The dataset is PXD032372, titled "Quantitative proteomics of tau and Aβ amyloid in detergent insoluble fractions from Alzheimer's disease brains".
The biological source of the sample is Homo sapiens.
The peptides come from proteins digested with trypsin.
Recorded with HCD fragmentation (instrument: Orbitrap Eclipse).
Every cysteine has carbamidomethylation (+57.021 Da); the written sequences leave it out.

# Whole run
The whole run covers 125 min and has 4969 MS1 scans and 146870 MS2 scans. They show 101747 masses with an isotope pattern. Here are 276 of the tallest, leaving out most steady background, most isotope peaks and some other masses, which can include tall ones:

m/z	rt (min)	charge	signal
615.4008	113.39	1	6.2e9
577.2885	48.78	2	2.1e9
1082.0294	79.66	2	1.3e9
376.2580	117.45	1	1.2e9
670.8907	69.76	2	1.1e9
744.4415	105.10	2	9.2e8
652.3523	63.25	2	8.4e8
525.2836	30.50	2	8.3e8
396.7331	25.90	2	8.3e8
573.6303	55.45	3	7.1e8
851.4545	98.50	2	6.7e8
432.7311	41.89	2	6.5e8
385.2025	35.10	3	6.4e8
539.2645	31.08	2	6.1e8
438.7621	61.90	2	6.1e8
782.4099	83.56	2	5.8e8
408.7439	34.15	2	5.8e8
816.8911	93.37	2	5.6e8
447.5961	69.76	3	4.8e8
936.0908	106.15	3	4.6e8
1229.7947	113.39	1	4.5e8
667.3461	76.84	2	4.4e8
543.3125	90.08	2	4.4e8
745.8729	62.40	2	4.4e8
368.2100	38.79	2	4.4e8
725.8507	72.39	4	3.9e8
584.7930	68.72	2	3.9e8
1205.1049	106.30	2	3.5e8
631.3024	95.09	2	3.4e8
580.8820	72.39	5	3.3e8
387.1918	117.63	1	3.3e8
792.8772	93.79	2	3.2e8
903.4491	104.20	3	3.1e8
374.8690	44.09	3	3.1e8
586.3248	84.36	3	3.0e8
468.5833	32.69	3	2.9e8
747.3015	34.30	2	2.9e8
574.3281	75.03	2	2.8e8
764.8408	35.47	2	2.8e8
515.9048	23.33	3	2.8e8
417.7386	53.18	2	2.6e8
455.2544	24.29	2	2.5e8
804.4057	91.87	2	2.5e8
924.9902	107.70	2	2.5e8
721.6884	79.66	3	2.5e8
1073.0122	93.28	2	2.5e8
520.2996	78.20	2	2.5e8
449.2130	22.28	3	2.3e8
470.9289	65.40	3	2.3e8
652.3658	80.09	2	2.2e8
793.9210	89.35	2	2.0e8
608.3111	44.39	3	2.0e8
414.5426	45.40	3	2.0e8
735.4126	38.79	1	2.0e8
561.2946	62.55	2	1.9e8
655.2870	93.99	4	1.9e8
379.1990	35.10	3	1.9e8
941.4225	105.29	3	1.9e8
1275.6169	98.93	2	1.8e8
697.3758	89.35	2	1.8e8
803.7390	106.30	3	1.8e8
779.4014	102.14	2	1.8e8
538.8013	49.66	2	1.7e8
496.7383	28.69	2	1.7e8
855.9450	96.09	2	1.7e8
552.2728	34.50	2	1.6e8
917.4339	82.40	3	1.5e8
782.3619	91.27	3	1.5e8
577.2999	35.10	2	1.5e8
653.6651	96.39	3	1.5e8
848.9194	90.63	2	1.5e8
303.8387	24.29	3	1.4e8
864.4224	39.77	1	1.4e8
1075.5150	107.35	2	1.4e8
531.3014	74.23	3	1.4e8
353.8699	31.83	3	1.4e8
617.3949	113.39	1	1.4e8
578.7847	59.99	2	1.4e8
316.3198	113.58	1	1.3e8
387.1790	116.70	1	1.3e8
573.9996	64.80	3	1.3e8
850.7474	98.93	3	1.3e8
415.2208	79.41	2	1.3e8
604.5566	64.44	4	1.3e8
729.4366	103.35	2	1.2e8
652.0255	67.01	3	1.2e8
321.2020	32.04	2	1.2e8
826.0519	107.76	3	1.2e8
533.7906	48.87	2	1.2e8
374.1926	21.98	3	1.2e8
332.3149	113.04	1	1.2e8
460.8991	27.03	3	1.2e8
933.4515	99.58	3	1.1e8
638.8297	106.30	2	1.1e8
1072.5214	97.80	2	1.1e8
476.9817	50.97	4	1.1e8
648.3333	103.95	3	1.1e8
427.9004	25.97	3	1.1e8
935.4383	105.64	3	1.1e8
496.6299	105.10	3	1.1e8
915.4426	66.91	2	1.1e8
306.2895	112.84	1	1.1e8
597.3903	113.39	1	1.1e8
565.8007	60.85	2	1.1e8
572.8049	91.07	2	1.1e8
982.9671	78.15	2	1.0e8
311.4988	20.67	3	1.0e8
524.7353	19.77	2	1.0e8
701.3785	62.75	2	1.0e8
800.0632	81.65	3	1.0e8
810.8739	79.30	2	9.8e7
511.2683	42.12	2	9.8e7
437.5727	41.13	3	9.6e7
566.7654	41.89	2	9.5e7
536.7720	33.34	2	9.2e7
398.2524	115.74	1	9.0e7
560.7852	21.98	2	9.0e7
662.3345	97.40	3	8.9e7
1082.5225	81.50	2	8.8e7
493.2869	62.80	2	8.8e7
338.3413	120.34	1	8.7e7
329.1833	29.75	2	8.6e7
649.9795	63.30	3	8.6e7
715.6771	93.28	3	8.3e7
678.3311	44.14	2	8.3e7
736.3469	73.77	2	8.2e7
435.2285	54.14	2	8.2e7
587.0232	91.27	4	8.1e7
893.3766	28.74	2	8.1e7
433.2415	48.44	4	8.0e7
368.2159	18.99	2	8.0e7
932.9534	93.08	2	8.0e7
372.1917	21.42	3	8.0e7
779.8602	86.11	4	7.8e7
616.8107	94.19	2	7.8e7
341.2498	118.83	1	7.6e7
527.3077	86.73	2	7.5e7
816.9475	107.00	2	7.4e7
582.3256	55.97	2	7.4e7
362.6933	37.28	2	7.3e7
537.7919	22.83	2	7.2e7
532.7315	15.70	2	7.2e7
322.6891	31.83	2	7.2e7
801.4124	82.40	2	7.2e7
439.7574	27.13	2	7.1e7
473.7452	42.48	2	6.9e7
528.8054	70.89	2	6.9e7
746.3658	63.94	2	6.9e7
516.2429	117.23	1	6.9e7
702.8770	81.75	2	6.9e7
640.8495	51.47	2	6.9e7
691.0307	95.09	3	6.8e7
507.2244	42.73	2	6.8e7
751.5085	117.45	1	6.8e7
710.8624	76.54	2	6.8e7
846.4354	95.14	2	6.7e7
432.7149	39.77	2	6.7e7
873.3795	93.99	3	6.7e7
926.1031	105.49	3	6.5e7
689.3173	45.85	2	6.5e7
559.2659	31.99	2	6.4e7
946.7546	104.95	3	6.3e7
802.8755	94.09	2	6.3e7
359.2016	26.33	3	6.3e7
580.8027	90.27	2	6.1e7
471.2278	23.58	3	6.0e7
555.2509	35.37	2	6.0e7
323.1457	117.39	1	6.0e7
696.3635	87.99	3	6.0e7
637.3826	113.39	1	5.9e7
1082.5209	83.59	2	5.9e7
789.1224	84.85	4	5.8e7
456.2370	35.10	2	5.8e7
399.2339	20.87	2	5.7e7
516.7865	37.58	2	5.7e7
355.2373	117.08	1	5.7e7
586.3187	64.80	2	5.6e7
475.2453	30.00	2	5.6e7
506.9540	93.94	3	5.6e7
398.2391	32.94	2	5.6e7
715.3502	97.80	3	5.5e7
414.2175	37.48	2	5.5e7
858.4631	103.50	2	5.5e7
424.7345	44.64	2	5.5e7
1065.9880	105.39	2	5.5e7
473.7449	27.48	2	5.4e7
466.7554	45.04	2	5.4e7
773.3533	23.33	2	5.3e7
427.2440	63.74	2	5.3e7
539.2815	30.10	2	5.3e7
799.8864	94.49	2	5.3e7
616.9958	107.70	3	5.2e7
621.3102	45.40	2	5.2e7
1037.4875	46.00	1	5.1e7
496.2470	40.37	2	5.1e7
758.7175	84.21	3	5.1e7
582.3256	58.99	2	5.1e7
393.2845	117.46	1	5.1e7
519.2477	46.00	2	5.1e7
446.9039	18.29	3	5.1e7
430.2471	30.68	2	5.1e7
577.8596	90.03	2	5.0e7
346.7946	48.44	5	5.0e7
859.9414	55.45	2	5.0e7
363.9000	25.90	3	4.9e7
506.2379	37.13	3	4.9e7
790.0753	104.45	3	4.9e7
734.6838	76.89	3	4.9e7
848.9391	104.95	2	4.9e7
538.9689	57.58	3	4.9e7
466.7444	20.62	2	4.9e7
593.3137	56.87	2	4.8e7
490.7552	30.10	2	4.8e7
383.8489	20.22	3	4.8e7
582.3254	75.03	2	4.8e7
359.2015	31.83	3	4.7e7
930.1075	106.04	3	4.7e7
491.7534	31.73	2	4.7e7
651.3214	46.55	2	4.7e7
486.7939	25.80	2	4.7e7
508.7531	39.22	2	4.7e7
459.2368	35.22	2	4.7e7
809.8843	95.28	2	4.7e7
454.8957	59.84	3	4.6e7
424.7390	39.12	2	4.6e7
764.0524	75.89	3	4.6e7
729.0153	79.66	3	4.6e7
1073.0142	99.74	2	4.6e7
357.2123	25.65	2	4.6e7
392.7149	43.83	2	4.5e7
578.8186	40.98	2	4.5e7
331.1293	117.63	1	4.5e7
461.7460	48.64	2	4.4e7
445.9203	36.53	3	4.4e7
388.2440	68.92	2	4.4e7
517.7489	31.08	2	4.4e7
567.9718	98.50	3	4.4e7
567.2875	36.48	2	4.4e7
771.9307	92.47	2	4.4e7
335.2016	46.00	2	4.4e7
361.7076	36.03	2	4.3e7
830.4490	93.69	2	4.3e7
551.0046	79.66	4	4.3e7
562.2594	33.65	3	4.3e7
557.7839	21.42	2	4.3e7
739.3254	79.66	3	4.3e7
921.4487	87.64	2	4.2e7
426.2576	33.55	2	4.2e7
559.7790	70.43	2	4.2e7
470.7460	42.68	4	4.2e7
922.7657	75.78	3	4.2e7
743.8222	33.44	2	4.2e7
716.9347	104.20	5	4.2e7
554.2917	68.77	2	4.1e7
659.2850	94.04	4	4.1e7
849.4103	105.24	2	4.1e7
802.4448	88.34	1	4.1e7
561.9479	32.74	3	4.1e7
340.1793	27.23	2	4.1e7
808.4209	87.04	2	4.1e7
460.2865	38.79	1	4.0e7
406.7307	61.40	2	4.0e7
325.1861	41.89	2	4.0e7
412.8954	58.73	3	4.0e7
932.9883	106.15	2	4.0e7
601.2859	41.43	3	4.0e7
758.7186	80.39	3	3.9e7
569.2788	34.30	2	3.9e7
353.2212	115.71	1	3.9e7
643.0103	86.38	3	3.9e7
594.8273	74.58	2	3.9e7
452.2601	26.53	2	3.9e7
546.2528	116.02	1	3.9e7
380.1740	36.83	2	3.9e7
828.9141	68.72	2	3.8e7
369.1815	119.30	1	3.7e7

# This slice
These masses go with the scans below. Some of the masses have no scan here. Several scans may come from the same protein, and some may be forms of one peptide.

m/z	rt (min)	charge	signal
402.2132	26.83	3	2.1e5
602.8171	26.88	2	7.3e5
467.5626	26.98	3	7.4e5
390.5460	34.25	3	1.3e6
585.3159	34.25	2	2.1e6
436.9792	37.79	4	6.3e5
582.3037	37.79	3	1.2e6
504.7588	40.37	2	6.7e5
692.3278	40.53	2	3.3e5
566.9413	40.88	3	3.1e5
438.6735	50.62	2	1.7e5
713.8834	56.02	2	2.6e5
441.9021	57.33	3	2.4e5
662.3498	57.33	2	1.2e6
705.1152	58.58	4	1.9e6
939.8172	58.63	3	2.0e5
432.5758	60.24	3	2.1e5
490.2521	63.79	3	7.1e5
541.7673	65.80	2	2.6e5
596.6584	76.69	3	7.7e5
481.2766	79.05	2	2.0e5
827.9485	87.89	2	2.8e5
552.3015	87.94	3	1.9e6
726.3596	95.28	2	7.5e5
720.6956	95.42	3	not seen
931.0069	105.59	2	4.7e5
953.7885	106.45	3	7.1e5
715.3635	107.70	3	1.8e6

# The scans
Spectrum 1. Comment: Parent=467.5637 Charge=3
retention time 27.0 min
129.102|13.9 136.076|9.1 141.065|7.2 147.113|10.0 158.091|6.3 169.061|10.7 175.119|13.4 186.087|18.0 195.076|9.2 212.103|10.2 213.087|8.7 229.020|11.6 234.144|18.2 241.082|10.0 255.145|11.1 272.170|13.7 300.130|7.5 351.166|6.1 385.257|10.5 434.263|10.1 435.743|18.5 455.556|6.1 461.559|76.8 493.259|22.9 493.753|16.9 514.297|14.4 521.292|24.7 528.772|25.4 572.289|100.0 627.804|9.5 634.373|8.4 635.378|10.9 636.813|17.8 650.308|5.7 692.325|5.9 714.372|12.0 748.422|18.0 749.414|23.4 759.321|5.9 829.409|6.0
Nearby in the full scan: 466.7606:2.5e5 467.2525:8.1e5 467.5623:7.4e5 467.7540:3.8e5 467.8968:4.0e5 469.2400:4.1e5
Peptide candidates:
1. QESADRAEELPR (confidence 0.99)
From: Spectrin beta chain, non-erythrocytic 4 (SPTBN4, Q9H254)
Marked peaks: 158.09 is y1-NH3, 175.12 is y1, 241.08 is b2-NH3, 255.15 is y2-NH3, 272.17 is y2, 385.26 is y3, 435.74 is y7++, 461.56 is precursor-H2O+++, 493.26 is y8++, 514.30 is y4, 528.77 is y9++, 572.29 is y10++, 627.80 is y11-H2O++, 636.81 is y11++, 714.37 is y6

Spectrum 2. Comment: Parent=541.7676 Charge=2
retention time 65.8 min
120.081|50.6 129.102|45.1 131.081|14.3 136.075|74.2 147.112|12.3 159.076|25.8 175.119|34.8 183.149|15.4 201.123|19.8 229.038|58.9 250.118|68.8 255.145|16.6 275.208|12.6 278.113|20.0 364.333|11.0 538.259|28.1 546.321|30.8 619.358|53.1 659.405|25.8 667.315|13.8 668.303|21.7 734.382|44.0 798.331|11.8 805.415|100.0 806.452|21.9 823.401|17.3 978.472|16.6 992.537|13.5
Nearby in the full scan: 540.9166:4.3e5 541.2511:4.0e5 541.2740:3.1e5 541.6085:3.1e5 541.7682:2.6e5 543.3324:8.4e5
Peptide candidates:
1. NYADSFLPR (confidence 0.85)
2. something unlisted (confidence 0.15)
From: Selenocysteine-specific elongation factor (EEFSEC, P57772)
Marked peaks: 120.08 is Imm-F, 136.08 is Imm-Y, 175.12 is y1, 250.12 is a2, 255.15 is y2-NH3, 278.11 is b2, 619.36 is y5, 734.38 is y6, 805.42 is y7

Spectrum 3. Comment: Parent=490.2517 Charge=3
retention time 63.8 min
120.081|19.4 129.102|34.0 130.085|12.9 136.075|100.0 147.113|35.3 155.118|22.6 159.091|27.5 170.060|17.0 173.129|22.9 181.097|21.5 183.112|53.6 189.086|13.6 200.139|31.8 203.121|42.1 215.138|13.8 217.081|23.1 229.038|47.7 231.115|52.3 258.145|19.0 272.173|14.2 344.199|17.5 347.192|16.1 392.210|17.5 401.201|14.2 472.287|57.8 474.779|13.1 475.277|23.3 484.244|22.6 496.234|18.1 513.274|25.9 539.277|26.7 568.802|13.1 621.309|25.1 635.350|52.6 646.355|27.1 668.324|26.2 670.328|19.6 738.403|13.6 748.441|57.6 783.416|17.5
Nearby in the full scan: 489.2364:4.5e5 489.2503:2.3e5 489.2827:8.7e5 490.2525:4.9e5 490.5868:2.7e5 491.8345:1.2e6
Peptide candidates:
1. QVSELEHWIAEK (confidence 0.99)
From: Spectrin beta chain, non-erythrocytic 4 (SPTBN4, Q9H254)
Marked peaks: 129.10 is y1-H2O, 130.09 is y1-NH3, 147.11 is y1, 159.09 is Imm-W, 200.14 is a2, 258.15 is y2-H2O, 347.19 is y3, 392.21 is y6++, 484.24 is precursor-H2O+++, 496.23 is b8-H2O++, 513.27 is y8++, 539.28 is b5-H2O, 621.31 is y10++, 646.36 is y5, 668.32 is b6-H2O, 783.42 is y6

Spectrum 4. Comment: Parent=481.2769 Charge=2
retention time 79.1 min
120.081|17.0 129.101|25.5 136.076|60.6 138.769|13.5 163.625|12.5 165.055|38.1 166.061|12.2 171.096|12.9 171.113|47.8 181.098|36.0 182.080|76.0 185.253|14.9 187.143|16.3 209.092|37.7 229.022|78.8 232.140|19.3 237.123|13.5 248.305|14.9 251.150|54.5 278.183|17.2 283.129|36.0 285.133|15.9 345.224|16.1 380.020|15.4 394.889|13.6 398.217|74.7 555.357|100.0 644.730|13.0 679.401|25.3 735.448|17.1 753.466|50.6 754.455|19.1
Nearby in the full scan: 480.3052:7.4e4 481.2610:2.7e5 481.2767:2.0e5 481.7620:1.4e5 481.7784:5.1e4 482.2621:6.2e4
Peptide candidates:
1. [Gln->pyro-Glu]-QPPTPLLGR (confidence 0.99)
From: Spectrin beta chain, non-erythrocytic 4 (SPTBN4, Q9H254)
Marked peaks: 181.10 is a2, 209.09 is b2, 232.14 is y2, 278.18 is y5++, 345.22 is y3, 555.36 is y5, 735.45 is y7-H2O, 753.47 is y7

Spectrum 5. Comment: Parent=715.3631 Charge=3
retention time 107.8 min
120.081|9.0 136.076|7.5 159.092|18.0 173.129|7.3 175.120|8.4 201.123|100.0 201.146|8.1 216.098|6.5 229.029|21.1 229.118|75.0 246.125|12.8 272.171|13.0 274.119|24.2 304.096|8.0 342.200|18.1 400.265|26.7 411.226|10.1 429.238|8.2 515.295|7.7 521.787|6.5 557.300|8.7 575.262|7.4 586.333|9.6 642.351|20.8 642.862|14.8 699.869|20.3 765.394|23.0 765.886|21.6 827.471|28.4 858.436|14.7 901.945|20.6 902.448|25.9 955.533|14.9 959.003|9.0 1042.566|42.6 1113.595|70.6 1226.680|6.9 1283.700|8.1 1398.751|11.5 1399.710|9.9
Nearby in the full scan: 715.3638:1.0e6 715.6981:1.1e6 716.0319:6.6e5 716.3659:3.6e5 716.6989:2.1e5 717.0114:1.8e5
Peptide candidates:
1. DLLSWMDGIASQIGAADKPR (confidence 0.99)
From: Spectrin beta chain, non-erythrocytic 4 (SPTBN4, Q9H254)
Marked peaks: 159.09 is Imm-W, 175.12 is y1, 201.12 is a2, 216.10 is int(SQ), 229.12 is b2, 246.13 is int(SW-CO), 272.17 is y2, 274.12 is int(SW), 304.10 is int(MDG), 342.20 is b3, 400.27 is y3, 411.23 is b4-H2O, 429.24 is b4, 515.30 is y4, 521.79 is y10++, 557.30 is y11++, 586.33 is y5, 642.35 is y13++, 699.87 is y14++, 765.39 is y15++, 827.47 is y8, 858.44 is y16++, 901.95 is y17++, 902.45 is y17++ M+1, 955.53 is y9, 1042.57 is y10, 1113.60 is y11, 1226.68 is y12, 1283.70 is y13, 1398.75 is y14

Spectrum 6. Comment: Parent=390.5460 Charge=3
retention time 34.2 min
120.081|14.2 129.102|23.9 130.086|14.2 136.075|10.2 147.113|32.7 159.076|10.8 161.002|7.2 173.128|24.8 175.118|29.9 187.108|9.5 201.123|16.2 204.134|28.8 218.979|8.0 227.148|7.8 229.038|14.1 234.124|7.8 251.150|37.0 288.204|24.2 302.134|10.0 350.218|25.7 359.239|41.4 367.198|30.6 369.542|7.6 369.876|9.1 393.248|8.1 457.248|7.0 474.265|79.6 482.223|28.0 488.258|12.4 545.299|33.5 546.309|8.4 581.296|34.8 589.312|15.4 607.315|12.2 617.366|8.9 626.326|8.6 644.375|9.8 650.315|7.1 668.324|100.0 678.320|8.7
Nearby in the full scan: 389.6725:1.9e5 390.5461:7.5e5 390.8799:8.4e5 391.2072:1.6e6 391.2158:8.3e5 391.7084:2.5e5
Peptide candidates:
1. LHVSSTADALR (confidence 0.99)
From: Spectrin beta chain, non-erythrocytic 4 (SPTBN4, Q9H254)
Marked peaks: 175.12 is y1, 251.15 is b2, 288.20 is y2, 350.22 is b3, 359.24 is y3, 367.20 is y7++, 474.27 is y4, 545.30 is y5, 607.32 is b6-H2O

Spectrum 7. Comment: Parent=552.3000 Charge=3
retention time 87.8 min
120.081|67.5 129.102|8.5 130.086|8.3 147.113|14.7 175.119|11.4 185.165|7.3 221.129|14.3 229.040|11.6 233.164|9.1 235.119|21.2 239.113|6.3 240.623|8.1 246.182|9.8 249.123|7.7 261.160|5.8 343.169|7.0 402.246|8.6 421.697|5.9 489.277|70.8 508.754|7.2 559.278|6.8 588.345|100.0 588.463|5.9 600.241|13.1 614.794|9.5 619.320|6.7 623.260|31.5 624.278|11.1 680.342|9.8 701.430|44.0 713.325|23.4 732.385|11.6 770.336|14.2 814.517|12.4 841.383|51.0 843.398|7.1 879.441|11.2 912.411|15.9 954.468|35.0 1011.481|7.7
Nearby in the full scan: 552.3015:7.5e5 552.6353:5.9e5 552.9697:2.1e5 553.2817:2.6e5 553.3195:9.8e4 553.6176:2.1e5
Peptide candidates:
1. AFEHDLQLLVSQVR (confidence 0.99)
From: Spectrin beta chain, non-erythrocytic 4 (SPTBN4, Q9H254)
Marked peaks: 120.08 is Imm-F, 175.12 is y1, 402.25 is y3, 489.28 is y4, 588.35 is y5, 600.24 is b5, 701.43 is y6, 713.33 is b6, 732.39 is b13-NH3++, 814.52 is y7, 841.38 is b7, 954.47 is b8

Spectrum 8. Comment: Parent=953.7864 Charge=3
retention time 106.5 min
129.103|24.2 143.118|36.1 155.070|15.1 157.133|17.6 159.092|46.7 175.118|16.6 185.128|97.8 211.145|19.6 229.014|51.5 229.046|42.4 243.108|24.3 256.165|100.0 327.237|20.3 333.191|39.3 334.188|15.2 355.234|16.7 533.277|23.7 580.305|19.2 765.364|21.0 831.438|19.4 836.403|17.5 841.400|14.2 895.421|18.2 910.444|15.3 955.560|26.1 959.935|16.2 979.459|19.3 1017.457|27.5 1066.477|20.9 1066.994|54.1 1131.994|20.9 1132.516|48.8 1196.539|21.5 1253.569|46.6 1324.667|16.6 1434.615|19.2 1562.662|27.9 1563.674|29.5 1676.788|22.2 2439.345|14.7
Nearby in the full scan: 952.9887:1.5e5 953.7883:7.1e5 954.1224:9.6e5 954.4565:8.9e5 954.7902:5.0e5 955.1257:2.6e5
Peptide candidates:
1. LAAVNQMVDELIECGHTAAATMAEWK (confidence 0.90)
From: Spectrin beta chain, non-erythrocytic 4 (SPTBN4, Q9H254)
Marked peaks: 129.10 is y1-H2O, 157.13 is a2, 159.09 is Imm-W, 185.13 is b2, 243.11 is int(NQ), 256.17 is b3, 327.24 is a4, 333.19 is y2, 355.23 is b4, 533.28 is y4, 580.31 is b6-NH3, 765.36 is y6, 836.40 is y7, 1066.48 is y19++, 1131.99 is y20++, 1562.66 is y14, 1563.67 is y14 M+1

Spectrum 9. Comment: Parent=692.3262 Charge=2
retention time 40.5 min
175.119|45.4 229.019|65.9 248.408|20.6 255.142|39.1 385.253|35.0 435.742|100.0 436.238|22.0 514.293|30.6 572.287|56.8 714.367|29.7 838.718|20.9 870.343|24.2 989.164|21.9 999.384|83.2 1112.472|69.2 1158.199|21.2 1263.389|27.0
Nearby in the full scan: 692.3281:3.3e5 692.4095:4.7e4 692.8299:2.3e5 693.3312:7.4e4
Compared with scan 1, the neutral mass is about 17.03 Da lighter. Shared peaks include that scan's y1, y3, y4, y6, y7++ and y10++.
Peptide candidates:
1. [Gln->pyro-Glu]-QESADRAEELPR (confidence 0.99)
From: Spectrin beta chain, non-erythrocytic 4 (SPTBN4, Q9H254)
Marked peaks: 175.12 is y1, 255.14 is y2-NH3, 385.25 is y3, 435.74 is y7++, 514.29 is y4, 572.29 is y10++, 714.37 is y6, 870.34 is b8, 999.38 is b9, 1112.47 is b10

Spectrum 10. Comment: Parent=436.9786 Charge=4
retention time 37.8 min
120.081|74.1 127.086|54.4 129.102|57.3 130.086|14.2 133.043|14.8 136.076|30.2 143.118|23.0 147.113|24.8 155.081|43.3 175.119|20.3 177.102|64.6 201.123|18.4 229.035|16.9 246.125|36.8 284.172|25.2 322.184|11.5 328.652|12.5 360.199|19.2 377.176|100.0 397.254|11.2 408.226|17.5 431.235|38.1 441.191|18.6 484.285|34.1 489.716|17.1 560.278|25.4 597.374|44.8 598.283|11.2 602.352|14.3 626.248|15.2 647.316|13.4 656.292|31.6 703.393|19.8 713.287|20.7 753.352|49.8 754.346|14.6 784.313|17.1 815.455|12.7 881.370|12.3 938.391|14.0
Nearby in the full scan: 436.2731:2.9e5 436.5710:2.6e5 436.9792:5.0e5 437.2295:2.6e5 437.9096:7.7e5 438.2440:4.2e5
Peptide candidates:
1. GPASGSTHGGEPLLSLHK (confidence 0.90)
From: Spectrin beta chain, non-erythrocytic 4 (SPTBN4, Q9H254)
Marked peaks: 127.09 is a2, 129.10 is y1-H2O, 130.09 is y1-NH3, 147.11 is y1, 155.08 is b2, 284.17 is y2, 397.25 is y3, 484.29 is y4, 597.37 is y5, 938.39 is b11

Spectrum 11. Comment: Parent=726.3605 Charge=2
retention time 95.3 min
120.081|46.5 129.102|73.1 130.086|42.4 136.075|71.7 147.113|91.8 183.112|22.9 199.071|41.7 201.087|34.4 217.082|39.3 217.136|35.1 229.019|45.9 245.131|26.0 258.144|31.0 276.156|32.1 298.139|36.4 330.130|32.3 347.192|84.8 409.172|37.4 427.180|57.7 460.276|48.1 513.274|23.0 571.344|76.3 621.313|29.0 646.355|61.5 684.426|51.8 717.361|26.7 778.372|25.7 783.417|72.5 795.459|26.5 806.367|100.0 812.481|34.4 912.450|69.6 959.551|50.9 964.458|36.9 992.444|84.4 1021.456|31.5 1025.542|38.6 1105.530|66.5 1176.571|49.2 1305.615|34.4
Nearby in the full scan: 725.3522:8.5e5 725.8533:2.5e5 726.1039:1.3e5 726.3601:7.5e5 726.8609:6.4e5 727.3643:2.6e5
Compared with scan 3, this peptide measures about 17.03 Da lighter. Shared peaks include that scan's y1, y3, y5, y6, y8++ and y10++.
Peptide candidates:
1. [Gln->pyro-Glu]-QVSELEHWIAEK (confidence 0.99)
From: Spectrin beta chain, non-erythrocytic 4 (SPTBN4, Q9H254)
Marked peaks: 129.10 is y1-H2O, 130.09 is y1-NH3, 147.11 is y1, 183.11 is a2, 199.07 is int(SE-H2O), 201.09 is int(AE), 217.08 is int(SE), 258.14 is y2-H2O, 276.16 is y2, 298.14 is b3, 347.19 is y3, 409.17 is b4-H2O, 427.18 is b4, 460.28 is y4, 513.27 is y8++, 621.31 is y10++, 646.36 is y5, 717.36 is precursor-H2O++, 778.37 is a7, 783.42 is y6, 806.37 is b7, 912.45 is y7, 964.46 is a8, 992.44 is b8, 1025.54 is y8, 1105.53 is b9, 1176.57 is b10, 1305.62 is b11

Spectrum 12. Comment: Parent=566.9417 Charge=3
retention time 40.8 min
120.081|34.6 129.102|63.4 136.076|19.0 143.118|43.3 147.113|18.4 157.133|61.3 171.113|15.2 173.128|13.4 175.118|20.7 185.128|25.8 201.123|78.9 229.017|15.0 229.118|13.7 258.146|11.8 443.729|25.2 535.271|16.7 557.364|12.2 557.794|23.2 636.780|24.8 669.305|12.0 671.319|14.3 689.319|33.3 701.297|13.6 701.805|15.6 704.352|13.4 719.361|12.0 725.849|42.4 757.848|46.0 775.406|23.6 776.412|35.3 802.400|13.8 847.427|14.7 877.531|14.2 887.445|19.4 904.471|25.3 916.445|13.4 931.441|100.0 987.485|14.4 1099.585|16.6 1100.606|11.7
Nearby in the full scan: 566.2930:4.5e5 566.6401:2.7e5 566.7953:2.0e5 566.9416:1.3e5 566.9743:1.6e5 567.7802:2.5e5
Peptide candidates:
1. ALLEM[Oxidation]GHPDSEQISR (confidence 0.90)
From: Spectrin beta chain, non-erythrocytic 4 (SPTBN4, Q9H254)
Marked peaks: 157.13 is a2, 175.12 is y1, 185.13 is b2, 636.78 is y11++, 669.31 is y12-CH4SO++, 701.30 is y12++, 719.36 is y6, 757.85 is y13++, 847.43 is b8-H2O, 916.45 is b9-CH4SO, 931.44 is y8

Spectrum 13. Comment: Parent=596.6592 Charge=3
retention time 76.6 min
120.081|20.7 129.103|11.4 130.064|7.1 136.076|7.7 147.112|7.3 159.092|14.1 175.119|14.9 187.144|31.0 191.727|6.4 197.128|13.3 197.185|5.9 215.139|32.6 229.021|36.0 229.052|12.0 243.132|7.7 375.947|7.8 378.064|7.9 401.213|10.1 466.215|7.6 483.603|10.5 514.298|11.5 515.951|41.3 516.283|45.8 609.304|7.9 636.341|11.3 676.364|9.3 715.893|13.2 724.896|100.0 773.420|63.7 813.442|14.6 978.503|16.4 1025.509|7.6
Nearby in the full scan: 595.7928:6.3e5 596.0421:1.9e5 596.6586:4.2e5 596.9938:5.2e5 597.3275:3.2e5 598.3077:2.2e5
Peptide candidates:
1. ELPPGRLPN[Deamidated]GLELPER (confidence 0.95)
From: Spectrin beta chain, non-erythrocytic 4 (SPTBN4, Q9H254)
Marked peaks: 175.12 is y1, 215.14 is a2, 243.13 is b2, 401.21 is y3, 514.30 is y4, 515.95 is y14+++, 516.28 is y14+++ M+1, 636.34 is int(PGRLPN[Deamidated]), 676.36 is y12++, 715.89 is y13-H2O++, 724.90 is y13++, 773.42 is y14++, 813.44 is y7, 1025.51 is y9

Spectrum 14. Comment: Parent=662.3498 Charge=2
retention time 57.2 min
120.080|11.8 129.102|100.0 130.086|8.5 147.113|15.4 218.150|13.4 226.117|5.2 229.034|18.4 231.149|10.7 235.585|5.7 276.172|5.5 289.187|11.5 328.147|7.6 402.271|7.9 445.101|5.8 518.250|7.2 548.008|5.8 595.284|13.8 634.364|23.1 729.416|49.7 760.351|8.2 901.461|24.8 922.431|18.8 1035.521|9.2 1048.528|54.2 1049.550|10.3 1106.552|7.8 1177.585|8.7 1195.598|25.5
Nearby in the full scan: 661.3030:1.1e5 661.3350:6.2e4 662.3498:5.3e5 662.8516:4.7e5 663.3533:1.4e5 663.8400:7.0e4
Peptide candidates:
1. KFFGDPTELAAK (confidence 0.99)
From: Spectrin beta chain, non-erythrocytic 4 (SPTBN4, Q9H254)
Marked peaks: 120.08 is Imm-F, 129.10 is y1-H2O, 130.09 is y1-NH3, 147.11 is y1, 218.15 is y2, 276.17 is b2, 289.19 is y3, 328.15 is int(PTE), 402.27 is y4, 595.28 is b5, 729.42 is y7, 901.46 is y9, 922.43 is b8, 1035.52 is b9, 1048.53 is y10, 1106.55 is b10, 1177.59 is b11, 1195.60 is y11

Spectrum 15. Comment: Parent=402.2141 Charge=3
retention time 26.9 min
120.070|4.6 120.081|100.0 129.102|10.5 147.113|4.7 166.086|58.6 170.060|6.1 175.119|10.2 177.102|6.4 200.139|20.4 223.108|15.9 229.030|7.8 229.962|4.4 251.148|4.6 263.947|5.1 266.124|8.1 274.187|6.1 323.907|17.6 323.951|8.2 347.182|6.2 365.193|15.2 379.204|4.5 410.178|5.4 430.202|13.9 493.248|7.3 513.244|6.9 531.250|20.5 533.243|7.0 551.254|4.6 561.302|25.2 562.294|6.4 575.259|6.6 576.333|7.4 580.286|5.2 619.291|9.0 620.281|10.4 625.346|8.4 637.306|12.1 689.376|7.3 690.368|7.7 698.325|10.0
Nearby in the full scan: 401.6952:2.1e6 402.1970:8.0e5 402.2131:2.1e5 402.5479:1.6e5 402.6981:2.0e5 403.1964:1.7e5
Peptide candidates:
1. RASDTLSAEVR (confidence 0.99)
From: Spectrin beta chain, non-erythrocytic 4 (SPTBN4, Q9H254)
Marked peaks: 175.12 is y1, 274.19 is y2, 430.20 is b4, 513.24 is b5-H2O, 531.25 is b5, 561.30 is y5

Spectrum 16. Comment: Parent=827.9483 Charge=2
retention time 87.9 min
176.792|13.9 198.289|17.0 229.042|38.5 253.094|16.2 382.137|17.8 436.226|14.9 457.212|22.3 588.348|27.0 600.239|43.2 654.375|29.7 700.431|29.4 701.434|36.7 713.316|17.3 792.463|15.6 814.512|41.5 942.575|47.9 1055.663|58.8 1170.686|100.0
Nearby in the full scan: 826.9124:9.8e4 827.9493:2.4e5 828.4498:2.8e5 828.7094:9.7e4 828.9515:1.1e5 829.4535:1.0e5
The same neutral mass as scan 7, at another charge and at about the same time. Shared peaks include that scan's b5, b6, y5, y6 and y7.
Peptide candidates:
1. AFEHDLQLLVSQVR (confidence 0.99)
From: Spectrin beta chain, non-erythrocytic 4 (SPTBN4, Q9H254)
Marked peaks: 253.09 is int(HD), 382.14 is int(EHD), 588.35 is y5, 600.24 is b5, 654.38 is y11++, 701.43 is y6, 713.32 is b6, 814.51 is y7, 942.58 is y8, 1055.66 is y9, 1170.69 is y10

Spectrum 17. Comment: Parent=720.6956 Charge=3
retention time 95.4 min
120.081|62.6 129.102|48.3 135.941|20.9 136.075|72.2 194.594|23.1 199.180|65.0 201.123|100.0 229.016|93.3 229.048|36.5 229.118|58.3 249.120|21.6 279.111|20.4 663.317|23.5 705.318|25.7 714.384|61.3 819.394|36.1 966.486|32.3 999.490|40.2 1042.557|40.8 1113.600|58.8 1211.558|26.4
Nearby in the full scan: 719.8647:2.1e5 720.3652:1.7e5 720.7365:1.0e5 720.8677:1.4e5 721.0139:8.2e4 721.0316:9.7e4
Compared with scan 5, the neutral mass is about 16.00 Da heavier. Recurring here: that scan's b2, y10 and y11.
Peptide candidates:
1. DLLSWM[Oxidation]DGIASQIGAADKPR (confidence 0.60)
2. something unlisted (confidence 0.40)
From: Spectrin beta chain, non-erythrocytic 4 (SPTBN4, Q9H254), if the peptide is right
Marked peaks: 201.12 is a2, 229.12 is b2, 714.38 is y7, 966.49 is y18++, 1042.56 is y10, 1113.60 is y11

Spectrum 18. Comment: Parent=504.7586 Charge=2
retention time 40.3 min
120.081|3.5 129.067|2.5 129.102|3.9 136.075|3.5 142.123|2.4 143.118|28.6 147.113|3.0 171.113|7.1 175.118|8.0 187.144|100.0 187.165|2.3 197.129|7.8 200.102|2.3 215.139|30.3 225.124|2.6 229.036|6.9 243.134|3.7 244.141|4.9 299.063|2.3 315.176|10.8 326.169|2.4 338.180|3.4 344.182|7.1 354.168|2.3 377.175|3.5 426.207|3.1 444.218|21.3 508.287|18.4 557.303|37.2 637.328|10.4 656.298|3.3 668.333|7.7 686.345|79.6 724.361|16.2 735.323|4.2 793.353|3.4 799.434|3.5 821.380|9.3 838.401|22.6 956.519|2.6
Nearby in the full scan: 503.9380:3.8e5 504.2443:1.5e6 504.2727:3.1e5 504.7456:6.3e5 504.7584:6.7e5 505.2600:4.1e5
Peptide candidates:
1. GLNSEGLYR (confidence 0.99)
From: N-chimaerin (CHN1, P15882)
Marked peaks: 136.08 is Imm-Y, 143.12 is a2, 171.11 is b2, 175.12 is y1, 338.18 is y2, 354.17 is y6-NH3++, 508.29 is y4, 637.33 is y5, 724.36 is y6, 821.38 is y7-NH3, 838.40 is y7

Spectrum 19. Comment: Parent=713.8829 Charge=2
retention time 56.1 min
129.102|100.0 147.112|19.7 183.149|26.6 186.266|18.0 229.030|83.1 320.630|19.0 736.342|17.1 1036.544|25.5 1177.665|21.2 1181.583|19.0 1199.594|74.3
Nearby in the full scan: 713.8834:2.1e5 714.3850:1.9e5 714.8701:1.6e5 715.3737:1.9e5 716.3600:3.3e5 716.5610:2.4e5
Peptide candidates:
1. KVYSCDLTTLVK (confidence 0.90)
From: N-chimaerin (CHN1, P15882)
Marked peaks: 129.10 is y1-H2O, 147.11 is y1, 1036.54 is y9, 1181.58 is b10, 1199.59 is y10

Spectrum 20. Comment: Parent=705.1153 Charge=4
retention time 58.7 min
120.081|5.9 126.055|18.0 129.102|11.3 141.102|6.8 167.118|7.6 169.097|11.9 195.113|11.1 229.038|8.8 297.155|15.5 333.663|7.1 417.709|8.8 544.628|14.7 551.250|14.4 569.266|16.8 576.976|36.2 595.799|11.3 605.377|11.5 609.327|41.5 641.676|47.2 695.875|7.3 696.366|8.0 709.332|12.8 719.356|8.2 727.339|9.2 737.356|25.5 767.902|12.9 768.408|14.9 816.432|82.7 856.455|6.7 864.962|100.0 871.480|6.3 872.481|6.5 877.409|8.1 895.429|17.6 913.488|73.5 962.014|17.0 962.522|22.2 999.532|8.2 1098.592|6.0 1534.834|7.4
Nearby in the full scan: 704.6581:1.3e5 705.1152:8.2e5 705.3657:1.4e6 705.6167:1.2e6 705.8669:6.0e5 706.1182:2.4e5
Peptide candidates:
1. SAPAQGGSAPAPPPPPTHTVQHEGFLLR (confidence 0.90)
From: Spectrin beta chain, non-erythrocytic 4 (SPTBN4, Q9H254)
Marked peaks: 120.08 is Imm-F, 141.10 is int(AP-CO), 167.12 is int(PP-CO), 169.10 is int(AP), 195.11 is int(PP), 297.16 is int(PAQ), 544.63 is y14+++, 551.25 is b7-H2O, 569.27 is b7, 576.98 is y15+++, 605.38 is y5, 609.33 is y16+++, 641.68 is y17+++, 709.33 is b9-H2O, 727.34 is b9, 767.90 is y13++, 768.41 is y13++ M+1, 816.43 is y14++, 856.46 is y15-NH3++, 864.96 is y15++, 871.48 is y7, 872.48 is y7 M+1, 877.41 is b11-H2O, 895.43 is b11, 913.49 is y16++, 962.01 is y17++, 962.52 is y17++ M+1, 999.53 is y8, 1098.59 is y9, 1534.83 is y13

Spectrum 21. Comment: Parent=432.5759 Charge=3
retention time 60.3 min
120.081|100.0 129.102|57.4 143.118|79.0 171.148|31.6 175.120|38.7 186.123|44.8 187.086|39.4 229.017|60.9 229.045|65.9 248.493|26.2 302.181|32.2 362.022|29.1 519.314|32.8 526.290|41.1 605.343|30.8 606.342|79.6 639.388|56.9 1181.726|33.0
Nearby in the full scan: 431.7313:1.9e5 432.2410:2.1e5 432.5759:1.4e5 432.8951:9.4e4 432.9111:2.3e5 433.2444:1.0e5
Peptide candidates: unknown

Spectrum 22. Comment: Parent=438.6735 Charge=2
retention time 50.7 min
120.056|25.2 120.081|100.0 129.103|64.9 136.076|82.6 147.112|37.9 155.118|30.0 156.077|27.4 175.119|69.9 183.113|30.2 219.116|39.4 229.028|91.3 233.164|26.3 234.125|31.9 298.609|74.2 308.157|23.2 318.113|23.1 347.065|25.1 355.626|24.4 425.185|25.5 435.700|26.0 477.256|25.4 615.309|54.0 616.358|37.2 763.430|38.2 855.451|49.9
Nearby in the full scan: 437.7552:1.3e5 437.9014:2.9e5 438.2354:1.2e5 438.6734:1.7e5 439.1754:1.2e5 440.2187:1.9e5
Peptide candidates: unidentified

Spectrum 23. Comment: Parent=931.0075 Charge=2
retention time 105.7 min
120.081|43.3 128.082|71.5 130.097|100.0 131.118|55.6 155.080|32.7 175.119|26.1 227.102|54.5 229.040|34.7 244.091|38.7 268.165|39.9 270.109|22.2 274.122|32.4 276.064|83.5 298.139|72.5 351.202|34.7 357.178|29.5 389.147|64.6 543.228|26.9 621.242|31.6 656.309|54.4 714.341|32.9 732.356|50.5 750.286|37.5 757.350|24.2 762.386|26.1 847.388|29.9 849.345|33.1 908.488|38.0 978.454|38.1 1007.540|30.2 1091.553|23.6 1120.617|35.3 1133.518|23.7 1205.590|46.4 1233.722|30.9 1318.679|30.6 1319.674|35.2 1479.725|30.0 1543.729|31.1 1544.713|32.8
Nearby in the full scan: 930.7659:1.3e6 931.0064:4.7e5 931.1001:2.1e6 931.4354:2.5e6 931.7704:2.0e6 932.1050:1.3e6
Peptide candidates:
1. EAADQLLIVAEGSYLIR (confidence 0.90)
From: N-chimaerin (CHN1, P15882)
Marked peaks: 175.12 is y1, 908.49 is y8, 1007.54 is y9, 1120.62 is y10, 1233.72 is y11

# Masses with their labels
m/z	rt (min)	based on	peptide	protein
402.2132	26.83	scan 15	RASDTLSAEVR	SPTBN4
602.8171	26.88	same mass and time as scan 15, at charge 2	RASDTLSAEVR	SPTBN4
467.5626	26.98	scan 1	QESADRAEELPR	SPTBN4
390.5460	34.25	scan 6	LHVSSTADALR	SPTBN4
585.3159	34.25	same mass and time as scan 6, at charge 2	LHVSSTADALR	SPTBN4
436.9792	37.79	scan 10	GPASGSTHGGEPLLSLHK	SPTBN4
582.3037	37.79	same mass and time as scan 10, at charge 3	GPASGSTHGGEPLLSLHK	SPTBN4
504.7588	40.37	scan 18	GLNSEGLYR	CHN1
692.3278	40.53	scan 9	[Gln->pyro-Glu]-QESADRAEELPR	SPTBN4
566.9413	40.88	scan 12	ALLEM[Oxidation]GHPDSEQISR	SPTBN4
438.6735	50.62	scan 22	no label	-
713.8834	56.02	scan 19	KVYSCDLTTLVK	CHN1
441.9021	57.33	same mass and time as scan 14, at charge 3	KFFGDPTELAAK	SPTBN4
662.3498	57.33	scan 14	KFFGDPTELAAK	SPTBN4
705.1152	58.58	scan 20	SAPAQGGSAPAPPPPPTHTVQHEGFLLR	SPTBN4
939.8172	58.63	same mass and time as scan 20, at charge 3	SAPAQGGSAPAPPPPPTHTVQHEGFLLR	SPTBN4
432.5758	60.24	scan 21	no label	-
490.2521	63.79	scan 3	QVSELEHWIAEK	SPTBN4
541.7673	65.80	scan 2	NYADSFLPR	EEFSEC
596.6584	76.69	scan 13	ELPPGRLPN[Deamidated]GLELPER	SPTBN4
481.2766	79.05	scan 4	[Gln->pyro-Glu]-QPPTPLLGR	SPTBN4
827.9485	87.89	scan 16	AFEHDLQLLVSQVR	SPTBN4
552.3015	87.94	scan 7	AFEHDLQLLVSQVR	SPTBN4
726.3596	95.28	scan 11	[Gln->pyro-Glu]-QVSELEHWIAEK	SPTBN4
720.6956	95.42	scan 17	DLLSWM[Oxidation]DGIASQIGAADKPR (uncertain)	SPTBN4, if the peptide is right
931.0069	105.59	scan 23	EAADQLLIVAEGSYLIR	CHN1
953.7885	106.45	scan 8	LAAVNQMVDELIECGHTAAATMAEWK	SPTBN4
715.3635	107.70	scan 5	DLLSWMDGIASQIGAADKPR	SPTBN4

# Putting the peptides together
- Scans 1, 3, 4, 5, 6, 7, 8, 9, 10, 11, 12, 13, 14, 15, 16 and 20: 13 peptides of Spectrin beta chain, non-erythrocytic 4 (SPTBN4, Q9H254). These scans cover residues 1686-1700, 1735-1746, 1784-1809, 1879-1892, 1936-1946, 1953-1972, 2123-2143, 2163-2173, 2234-2245, 2350-2365, 2400-2427 and 2462-2479 of its 2564 residues. Scan 17 may belong here too.
- Scans 18, 19 and 23: 3 peptides of N-chimaerin (CHN1, P15882). These scans cover residues 57-73, 264-275 and 296-304 of its 459 residues.